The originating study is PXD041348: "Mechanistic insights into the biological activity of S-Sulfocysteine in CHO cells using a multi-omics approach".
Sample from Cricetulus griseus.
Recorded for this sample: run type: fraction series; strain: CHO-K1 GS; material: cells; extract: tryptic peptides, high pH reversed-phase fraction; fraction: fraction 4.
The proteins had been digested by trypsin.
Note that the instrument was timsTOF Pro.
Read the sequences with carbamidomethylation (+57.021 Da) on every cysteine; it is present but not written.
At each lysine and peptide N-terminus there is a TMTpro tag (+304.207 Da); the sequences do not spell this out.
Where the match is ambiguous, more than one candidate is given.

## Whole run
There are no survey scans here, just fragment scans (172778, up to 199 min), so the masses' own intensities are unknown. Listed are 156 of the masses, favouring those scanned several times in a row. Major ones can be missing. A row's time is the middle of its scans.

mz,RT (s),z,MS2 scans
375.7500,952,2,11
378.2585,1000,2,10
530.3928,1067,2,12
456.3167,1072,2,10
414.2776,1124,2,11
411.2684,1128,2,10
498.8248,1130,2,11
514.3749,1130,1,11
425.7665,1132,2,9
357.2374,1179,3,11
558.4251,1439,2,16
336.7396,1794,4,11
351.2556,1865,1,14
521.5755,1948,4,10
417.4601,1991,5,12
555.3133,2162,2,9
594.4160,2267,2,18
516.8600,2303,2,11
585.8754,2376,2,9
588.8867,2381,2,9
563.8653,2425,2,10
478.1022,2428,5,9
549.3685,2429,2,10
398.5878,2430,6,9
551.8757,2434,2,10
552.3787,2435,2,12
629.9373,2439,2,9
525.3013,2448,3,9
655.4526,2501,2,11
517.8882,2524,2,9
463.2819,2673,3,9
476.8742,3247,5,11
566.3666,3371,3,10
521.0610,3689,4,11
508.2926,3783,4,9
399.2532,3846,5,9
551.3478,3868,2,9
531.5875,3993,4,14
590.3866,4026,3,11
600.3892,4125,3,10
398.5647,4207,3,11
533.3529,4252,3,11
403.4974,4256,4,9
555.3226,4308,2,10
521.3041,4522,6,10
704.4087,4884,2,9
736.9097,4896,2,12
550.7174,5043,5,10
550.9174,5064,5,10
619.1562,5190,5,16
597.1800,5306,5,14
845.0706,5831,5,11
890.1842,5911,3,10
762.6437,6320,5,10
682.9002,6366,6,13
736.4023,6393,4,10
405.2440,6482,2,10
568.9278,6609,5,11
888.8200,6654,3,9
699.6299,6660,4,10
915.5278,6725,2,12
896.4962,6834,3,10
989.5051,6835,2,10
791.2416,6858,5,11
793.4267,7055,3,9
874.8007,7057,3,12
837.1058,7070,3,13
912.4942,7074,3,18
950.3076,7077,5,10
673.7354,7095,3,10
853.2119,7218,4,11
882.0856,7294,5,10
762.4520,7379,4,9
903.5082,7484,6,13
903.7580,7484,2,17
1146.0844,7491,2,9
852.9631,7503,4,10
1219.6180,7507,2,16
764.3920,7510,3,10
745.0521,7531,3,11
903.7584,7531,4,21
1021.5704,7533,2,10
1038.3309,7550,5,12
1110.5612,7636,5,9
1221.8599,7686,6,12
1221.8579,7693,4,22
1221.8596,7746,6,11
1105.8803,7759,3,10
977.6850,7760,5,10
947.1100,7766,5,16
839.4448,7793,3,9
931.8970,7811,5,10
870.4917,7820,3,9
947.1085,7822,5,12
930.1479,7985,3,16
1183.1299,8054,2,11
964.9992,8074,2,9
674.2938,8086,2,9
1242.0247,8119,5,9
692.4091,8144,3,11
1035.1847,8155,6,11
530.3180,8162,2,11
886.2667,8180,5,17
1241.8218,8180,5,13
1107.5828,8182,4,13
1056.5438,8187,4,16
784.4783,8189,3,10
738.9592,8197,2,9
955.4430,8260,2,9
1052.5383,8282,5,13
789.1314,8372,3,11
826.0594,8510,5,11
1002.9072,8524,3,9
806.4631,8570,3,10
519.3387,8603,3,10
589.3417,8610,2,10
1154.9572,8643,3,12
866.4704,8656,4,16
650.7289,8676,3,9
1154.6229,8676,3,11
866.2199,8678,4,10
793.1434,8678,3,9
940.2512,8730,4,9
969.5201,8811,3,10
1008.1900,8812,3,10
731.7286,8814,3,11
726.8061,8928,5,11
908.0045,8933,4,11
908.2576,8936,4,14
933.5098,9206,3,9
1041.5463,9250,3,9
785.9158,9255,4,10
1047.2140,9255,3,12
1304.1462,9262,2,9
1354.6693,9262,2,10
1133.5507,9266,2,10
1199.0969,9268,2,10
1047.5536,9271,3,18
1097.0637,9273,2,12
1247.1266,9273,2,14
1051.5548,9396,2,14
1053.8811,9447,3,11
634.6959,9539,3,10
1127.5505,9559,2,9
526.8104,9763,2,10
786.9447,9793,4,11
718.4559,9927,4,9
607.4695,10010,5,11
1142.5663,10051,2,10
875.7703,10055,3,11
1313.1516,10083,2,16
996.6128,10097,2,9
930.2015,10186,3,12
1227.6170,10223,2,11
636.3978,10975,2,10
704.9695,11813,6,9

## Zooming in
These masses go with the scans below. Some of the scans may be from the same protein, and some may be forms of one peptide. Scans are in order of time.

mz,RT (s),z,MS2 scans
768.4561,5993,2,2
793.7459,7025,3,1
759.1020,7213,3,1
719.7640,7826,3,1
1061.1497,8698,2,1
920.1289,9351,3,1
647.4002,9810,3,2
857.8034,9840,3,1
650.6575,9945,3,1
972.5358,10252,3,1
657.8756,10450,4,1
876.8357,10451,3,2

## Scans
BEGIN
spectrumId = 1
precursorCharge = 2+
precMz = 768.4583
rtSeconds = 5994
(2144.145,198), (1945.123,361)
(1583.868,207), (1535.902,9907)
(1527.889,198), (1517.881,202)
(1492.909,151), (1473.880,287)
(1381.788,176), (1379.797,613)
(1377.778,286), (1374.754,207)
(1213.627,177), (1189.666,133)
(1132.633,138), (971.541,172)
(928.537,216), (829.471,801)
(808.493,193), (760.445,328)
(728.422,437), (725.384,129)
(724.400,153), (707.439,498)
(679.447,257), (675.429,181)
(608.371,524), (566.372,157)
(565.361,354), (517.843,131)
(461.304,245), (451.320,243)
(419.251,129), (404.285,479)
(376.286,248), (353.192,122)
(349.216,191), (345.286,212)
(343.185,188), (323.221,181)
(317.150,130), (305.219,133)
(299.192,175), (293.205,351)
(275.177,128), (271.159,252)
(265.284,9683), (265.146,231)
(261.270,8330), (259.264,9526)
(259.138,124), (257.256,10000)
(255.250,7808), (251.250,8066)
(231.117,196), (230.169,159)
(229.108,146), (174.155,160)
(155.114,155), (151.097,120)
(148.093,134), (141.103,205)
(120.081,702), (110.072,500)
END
Rank 1: VGFVTYNK
ID confidence: 90%
Source protein: Protein transport protein Sec24C (Sec24c, G3GWP1)
Peaks accounted for:
120.081 imm F
376.286 a1
404.285 b1
451.320 y1
461.304 b2
565.361 y2
608.371 b3
679.447 a4
707.439 b4
728.422 y3
808.493 b5
829.471 y4
928.537 y5
971.541 b6
1132.633 y7
1535.902 parent

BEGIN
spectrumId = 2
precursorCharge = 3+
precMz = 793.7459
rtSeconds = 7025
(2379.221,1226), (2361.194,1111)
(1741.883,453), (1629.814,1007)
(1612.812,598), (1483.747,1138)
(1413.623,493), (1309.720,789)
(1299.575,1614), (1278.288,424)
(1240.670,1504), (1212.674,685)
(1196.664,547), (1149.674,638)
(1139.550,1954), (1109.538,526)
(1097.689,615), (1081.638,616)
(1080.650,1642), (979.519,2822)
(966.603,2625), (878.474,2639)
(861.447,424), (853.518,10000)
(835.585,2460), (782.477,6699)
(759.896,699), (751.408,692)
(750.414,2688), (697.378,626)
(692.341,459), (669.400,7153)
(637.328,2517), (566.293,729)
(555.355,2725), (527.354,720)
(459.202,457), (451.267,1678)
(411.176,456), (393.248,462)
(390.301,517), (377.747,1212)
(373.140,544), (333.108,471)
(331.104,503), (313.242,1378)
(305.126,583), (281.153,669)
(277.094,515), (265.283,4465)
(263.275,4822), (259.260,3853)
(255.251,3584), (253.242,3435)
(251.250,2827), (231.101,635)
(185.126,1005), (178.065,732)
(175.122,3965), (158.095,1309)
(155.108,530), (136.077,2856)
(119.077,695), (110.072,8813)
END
Rank 1: IHNLALNCCTQLADLYR
ID confidence: 99%
Source protein: Protein transport protein Sec24C (Sec24c, G3GWP1)
Peaks accounted for:
110.072 imm H
136.077 imm Y
158.095 y1-NH3
175.122 y1
390.301 a1
451.267 y3
459.202 int ALNC
527.354 a2
555.355 b2
566.293 y4
637.328 y5
669.400 b3
692.341 b9-NH3++
750.414 y6
782.477 b4
853.518 b5
861.447 y7-NH3
878.474 y7
966.603 b6
979.519 y8
1080.650 b7
1139.550 y9
1240.670 b8
1299.575 y10
1413.623 y11
1483.747 b10-H2O
1612.812 b11-NH3
1629.814 b11
2379.221 parent

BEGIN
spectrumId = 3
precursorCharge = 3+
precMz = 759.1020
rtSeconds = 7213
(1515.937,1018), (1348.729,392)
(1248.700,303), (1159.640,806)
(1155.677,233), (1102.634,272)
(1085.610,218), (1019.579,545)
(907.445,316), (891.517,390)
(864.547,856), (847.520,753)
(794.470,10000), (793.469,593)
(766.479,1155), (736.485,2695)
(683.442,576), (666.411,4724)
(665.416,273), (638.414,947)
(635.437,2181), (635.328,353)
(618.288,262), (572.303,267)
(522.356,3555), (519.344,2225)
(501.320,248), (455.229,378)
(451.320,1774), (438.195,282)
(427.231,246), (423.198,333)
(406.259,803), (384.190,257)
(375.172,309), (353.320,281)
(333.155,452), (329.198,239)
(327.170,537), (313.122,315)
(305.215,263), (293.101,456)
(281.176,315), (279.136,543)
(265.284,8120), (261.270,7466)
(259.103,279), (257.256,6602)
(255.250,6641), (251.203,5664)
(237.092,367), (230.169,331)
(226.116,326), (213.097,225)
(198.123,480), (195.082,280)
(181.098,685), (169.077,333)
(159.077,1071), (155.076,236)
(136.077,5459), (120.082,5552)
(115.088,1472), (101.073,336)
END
Rank 1: TLFQPQTGAYQTLAK
ID confidence: 99%
Source protein: Protein transport protein Sec24C (Sec24c, G3GWP1)
Peaks accounted for:
120.082 imm F
136.077 imm Y
159.077 int TG
198.123 int QP-CO
226.116 int QP
305.215 tag ion
406.259 b1
451.320 y1
519.344 b2
522.356 y2
618.288 int PQTGAY
635.437 y3
638.414 a3
666.411 b3
736.485 y4
766.479 a4
794.470 b4
847.520 y5-NH3
864.547 y5
891.517 b5
1019.579 b6
1155.677 y8
1159.640 b8-H2O
1248.700 b9

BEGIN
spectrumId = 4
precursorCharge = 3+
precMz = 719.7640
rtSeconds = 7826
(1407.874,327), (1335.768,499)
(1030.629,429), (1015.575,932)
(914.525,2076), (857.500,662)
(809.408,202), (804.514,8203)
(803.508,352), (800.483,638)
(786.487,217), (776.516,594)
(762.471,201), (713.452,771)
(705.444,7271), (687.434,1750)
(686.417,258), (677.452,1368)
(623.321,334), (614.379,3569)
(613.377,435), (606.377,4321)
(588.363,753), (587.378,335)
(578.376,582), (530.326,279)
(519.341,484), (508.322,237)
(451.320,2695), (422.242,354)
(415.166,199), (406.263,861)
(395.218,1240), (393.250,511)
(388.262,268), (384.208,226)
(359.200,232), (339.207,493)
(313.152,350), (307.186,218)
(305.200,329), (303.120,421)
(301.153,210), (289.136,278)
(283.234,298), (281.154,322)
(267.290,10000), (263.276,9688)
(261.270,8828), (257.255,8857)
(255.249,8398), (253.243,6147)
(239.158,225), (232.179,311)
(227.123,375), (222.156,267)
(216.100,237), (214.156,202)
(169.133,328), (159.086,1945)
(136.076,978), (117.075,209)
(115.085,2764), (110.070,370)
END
Rank 1: TLSVVPQLTGGSVYK
ID confidence: 99%
Source protein: Protein transport protein Sec24C (Sec24c, G3GWP1)
Peaks accounted for:
136.076 imm Y
406.263 b1
451.320 y1
519.341 b2
578.376 a3
588.363 b3-H2O
606.377 b3
614.379 y2
677.452 a4
687.434 b4-H2O
705.444 b4
713.452 y3
776.516 a5
800.483 y4
804.514 b5
857.500 y5
914.525 y6
1015.575 y7
1335.768 y10-H2O

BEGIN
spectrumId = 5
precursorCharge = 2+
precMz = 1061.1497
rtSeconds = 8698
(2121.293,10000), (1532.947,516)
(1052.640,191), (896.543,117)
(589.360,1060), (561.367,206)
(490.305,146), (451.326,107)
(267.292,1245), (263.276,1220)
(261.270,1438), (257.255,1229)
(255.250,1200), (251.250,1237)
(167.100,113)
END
Rank 1: GQVPPLVTTNFLVK
ID confidence: 60%
Source protein: Protein transport protein Sec24C (Sec24c, G3GWP1), if the peptide is right
Peaks accounted for:
451.326 y1
561.367 a3
589.360 b3
896.543 b6
1052.640 parent-NH3++
1532.947 y11
2121.293 parent

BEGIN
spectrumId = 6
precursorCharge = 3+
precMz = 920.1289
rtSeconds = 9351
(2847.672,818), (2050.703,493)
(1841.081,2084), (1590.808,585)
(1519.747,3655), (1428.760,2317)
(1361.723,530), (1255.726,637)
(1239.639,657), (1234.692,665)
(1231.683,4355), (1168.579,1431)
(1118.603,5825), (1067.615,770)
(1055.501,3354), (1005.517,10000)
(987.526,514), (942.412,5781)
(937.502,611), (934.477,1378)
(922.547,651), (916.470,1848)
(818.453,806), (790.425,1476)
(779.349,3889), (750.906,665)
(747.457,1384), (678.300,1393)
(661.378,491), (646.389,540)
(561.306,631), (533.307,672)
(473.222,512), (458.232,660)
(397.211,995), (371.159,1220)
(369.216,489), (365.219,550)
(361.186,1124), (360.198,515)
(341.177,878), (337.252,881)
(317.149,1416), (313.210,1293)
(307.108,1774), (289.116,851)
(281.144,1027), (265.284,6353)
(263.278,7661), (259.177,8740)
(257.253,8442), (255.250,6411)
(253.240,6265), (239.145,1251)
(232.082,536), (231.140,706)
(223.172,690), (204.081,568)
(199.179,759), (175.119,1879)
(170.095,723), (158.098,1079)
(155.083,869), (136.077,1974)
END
Rank 1: LNEESGALLQCALLYTSCAGQR
ID confidence: 99%
Source protein: Protein transport protein Sec24C (Sec24c, G3GWP1)
Peaks accounted for:
136.077 imm Y
175.119 y1
360.198 y3
661.378 b3
678.300 y6
779.349 y7
790.425 b4
916.470 b6-H2O
934.477 b6
942.412 y8
1005.517 b7
1055.501 y9
1118.603 b8
1168.579 y10
1231.683 b9
1590.808 b12

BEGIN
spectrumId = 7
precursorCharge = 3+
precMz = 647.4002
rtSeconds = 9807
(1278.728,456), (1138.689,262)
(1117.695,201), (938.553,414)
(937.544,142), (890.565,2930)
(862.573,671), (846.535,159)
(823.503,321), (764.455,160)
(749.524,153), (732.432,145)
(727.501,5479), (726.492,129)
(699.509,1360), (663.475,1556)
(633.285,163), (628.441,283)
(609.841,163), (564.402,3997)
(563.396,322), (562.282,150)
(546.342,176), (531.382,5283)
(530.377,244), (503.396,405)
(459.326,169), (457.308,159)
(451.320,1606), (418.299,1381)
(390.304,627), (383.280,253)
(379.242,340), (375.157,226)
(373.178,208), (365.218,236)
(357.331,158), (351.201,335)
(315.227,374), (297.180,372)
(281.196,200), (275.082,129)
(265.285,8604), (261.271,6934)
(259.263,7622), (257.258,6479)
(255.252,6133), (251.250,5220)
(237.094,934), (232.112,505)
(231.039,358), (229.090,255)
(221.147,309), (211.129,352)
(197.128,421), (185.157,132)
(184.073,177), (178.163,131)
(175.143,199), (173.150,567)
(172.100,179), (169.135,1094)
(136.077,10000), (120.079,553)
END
Rank 1: LLPVYLNCVLK
ID confidence: 99%
Source protein: Protein transport protein Sec24C (Sec24c, G3GWP1)
Peaks accounted for:
136.077 imm Y
390.304 a1
418.299 b1
451.320 y1
531.382 b2
564.402 y2
628.441 b3
663.475 y3
699.509 a4
727.501 b4
823.503 y4
862.573 a5
890.565 b5
937.544 y5
1117.695 b7

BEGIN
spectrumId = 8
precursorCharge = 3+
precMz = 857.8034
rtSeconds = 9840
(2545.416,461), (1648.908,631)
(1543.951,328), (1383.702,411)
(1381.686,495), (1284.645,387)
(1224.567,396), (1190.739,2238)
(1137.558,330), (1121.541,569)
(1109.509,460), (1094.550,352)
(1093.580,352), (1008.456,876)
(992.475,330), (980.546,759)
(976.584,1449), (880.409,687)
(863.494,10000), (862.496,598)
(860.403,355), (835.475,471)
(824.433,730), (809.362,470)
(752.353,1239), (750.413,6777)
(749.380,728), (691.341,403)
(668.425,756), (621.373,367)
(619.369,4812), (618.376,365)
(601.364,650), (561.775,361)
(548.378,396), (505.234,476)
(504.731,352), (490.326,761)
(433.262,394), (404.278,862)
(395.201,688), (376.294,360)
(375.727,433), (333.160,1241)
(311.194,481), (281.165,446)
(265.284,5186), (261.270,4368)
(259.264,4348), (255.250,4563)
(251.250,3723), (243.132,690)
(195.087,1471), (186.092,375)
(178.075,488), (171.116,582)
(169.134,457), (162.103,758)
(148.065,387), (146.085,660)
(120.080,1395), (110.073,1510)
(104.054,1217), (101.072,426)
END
Rank 1: VSQMLILTPFQGQGHGAQLLE
ID confidence: 90%
Source protein: Histone acetyltransferase type B catalytic subunit (Hat1, A0A8C2LIU2)
Peaks accounted for:
101.072 imm Q
104.054 imm M
110.073 imm H
120.080 imm F
195.087 int GH
243.132 y2-H2O
376.294 a1
404.278 b1
601.364 b3-H2O
619.369 b3
691.341 y13++
749.380 y7-H2O
750.413 b4
824.433 y8
863.494 b5
976.584 b6
992.475 y10-NH3
1137.558 y11
1284.645 y12
1381.686 y13

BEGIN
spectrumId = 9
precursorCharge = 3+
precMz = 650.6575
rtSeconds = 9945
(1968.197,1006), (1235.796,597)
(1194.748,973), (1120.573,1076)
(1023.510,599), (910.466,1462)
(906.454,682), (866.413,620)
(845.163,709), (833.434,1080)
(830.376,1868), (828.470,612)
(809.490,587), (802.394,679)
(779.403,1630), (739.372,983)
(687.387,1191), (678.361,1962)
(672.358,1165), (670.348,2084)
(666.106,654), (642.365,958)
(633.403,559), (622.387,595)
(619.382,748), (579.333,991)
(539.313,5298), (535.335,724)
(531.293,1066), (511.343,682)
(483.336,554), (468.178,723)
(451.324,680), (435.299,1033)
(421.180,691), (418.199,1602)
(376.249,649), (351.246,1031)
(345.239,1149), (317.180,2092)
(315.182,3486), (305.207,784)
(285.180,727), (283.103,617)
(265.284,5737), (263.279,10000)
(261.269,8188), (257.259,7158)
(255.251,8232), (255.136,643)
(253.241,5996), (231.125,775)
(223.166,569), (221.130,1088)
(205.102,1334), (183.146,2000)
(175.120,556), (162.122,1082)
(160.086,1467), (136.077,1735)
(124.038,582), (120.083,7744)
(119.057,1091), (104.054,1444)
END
Rank 1: AYMCPLMTFIEGGR
ID confidence: 99%
Source protein: Protein transport protein Sec24C (Sec24c, G3GWP1)
Peaks accounted for:
104.054 imm M
120.083 imm F
136.077 imm Y
175.120 y1
376.249 b1
418.199 y4
531.293 y5
539.313 b2
642.365 a3
670.348 b3
678.361 y6
779.403 y7
830.376 b4
1023.510 y9
1120.573 y10

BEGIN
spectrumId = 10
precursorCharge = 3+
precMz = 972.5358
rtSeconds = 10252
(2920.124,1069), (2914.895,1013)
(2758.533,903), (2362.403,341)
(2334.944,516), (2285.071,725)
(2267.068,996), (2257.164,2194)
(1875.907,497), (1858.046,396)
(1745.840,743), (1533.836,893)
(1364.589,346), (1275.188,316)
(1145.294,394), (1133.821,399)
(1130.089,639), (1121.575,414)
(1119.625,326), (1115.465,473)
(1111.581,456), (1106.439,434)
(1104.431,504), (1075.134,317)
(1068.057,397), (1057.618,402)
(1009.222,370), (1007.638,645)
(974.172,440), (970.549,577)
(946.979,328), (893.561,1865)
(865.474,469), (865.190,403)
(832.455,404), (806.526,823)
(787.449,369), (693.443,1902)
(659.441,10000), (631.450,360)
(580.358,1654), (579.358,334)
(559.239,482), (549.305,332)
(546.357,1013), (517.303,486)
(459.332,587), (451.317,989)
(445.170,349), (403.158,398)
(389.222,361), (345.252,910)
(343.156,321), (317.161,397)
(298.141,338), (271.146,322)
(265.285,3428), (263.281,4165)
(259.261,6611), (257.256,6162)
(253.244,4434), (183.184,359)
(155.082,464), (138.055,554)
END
Rank 1: QIIPPGFCTNTNDFLSLLEK
ID confidence: 90%
Source protein: Histone acetyltransferase type B catalytic subunit (Hat1, A0A8C2LIU2)
Peaks accounted for:
451.317 y1
546.357 b2
580.358 y2
631.450 a3
659.441 b3
693.443 y3
806.526 y4
893.561 y5
1057.618 b7
1745.840 b13-NH3
2257.164 y17

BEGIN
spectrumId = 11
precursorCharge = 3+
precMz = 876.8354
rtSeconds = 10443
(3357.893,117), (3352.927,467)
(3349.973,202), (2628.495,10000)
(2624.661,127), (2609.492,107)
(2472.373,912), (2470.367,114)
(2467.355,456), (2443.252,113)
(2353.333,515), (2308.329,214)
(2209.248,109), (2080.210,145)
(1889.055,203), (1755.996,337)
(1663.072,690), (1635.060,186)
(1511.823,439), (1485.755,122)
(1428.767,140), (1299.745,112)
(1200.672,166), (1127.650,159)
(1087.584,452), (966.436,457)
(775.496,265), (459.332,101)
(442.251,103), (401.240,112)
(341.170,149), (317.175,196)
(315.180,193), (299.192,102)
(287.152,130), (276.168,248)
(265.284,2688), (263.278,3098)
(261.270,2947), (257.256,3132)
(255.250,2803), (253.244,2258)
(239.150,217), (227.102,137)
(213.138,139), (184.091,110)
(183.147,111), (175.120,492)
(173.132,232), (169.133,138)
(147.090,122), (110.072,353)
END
Rank 1: AVITSLLDKIPEMFADTR
ID confidence: 90%
Source protein: Protein transport protein Sec24C (Sec24c, G3GWP1)
Peaks accounted for:
175.120 y1
276.168 y2
775.496 b9++
966.436 y8
1511.823 y10
1663.072 b10
2353.333 b16
2628.495 parent

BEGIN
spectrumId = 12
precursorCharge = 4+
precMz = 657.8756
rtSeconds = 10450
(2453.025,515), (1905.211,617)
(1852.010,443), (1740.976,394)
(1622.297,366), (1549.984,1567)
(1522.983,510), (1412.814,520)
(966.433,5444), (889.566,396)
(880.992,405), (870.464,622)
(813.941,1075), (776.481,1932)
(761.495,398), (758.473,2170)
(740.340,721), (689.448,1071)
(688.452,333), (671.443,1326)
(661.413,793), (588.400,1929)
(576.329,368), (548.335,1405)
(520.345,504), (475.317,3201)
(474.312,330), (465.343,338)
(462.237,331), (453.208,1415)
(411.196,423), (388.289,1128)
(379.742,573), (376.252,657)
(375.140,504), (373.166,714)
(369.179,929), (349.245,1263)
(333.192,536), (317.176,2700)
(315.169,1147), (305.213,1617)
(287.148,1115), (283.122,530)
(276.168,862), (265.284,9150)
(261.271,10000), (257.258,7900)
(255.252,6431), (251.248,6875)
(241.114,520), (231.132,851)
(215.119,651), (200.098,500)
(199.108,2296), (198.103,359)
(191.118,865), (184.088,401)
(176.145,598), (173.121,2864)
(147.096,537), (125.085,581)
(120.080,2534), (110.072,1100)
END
Rank 1: AVITSLLDKIPEMFADTR
ID confidence: 99%
Source protein: Protein transport protein Sec24C (Sec24c, G3GWP1)
Peaks accounted for:
120.080 imm F
276.168 y2
305.213 tag ion
376.252 b1
462.237 y4
475.317 b2
588.400 b3
671.443 b4-H2O
689.448 b4
740.340 y6
758.473 b5-H2O
776.481 b5
813.941 y11++
870.464 y12++
889.566 b6
966.433 y8
1549.984 b9

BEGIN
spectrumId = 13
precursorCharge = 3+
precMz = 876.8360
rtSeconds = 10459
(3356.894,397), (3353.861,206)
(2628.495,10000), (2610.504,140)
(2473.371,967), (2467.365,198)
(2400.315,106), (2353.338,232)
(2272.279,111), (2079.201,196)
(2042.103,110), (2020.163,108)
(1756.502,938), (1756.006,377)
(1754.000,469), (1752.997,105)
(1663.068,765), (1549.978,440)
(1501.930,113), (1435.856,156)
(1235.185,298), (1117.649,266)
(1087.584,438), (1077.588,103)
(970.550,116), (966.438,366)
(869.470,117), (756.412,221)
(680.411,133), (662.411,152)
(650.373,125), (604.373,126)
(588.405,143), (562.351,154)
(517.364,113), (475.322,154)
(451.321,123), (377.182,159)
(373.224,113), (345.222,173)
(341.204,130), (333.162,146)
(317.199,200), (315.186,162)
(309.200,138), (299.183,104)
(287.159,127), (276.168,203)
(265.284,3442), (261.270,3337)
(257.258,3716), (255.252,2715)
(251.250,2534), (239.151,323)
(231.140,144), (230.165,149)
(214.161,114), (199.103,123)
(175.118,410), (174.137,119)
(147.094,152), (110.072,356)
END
The same precursor as scan 11 and at about the same time. Recurring here: that scan's b10, b16, y1, y2 and y8.
Rank 1: AVITSLLDKIPEMFADTR
ID confidence: 90%
Source protein: Protein transport protein Sec24C (Sec24c, G3GWP1)
Peaks accounted for:
175.118 y1
276.168 y2
475.322 b2
588.405 b3
756.412 y10++
966.438 y8
1077.588 y16++
1549.978 b9
1663.068 b10
2353.338 b16
2628.495 parent

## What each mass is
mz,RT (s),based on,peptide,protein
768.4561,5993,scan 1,VGFVTYNK,Sec24c
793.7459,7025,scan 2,IHNLALNCCTQLADLYR,Sec24c
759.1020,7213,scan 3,TLFQPQTGAYQTLAK,Sec24c
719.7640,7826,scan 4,TLSVVPQLTGGSVYK,Sec24c
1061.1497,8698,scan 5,GQVPPLVTTNFLVK (uncertain),"Sec24c, if the peptide is right"
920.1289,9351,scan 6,LNEESGALLQCALLYTSCAGQR,Sec24c
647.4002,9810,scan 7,LLPVYLNCVLK,Sec24c
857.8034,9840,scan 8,VSQMLILTPFQGQGHGAQLLE,Hat1
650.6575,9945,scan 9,AYMCPLMTFIEGGR,Sec24c
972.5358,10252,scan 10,QIIPPGFCTNTNDFLSLLEK,Hat1
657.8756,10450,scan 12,AVITSLLDKIPEMFADTR,Sec24c
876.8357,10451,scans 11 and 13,AVITSLLDKIPEMFADTR,Sec24c

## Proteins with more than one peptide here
- Scans 1, 2, 3, 4, 6, 7, 9, 11, 12 and 13: 8 peptides of Protein transport protein Sec24C (Sec24c, G3GWP1). These scans cover residues 431-444, 548-555, 597-614, 672-686, 709-723, 800-821, 825-841 and 904-914 of its 1095 residues. Scan 5 may belong here too.
- Scans 8 and 10: 2 peptides of Histone acetyltransferase type B catalytic subunit (Hat1, A0A8C2LIU2). These scans cover residues 113-132 and 238-258 of its 419 residues.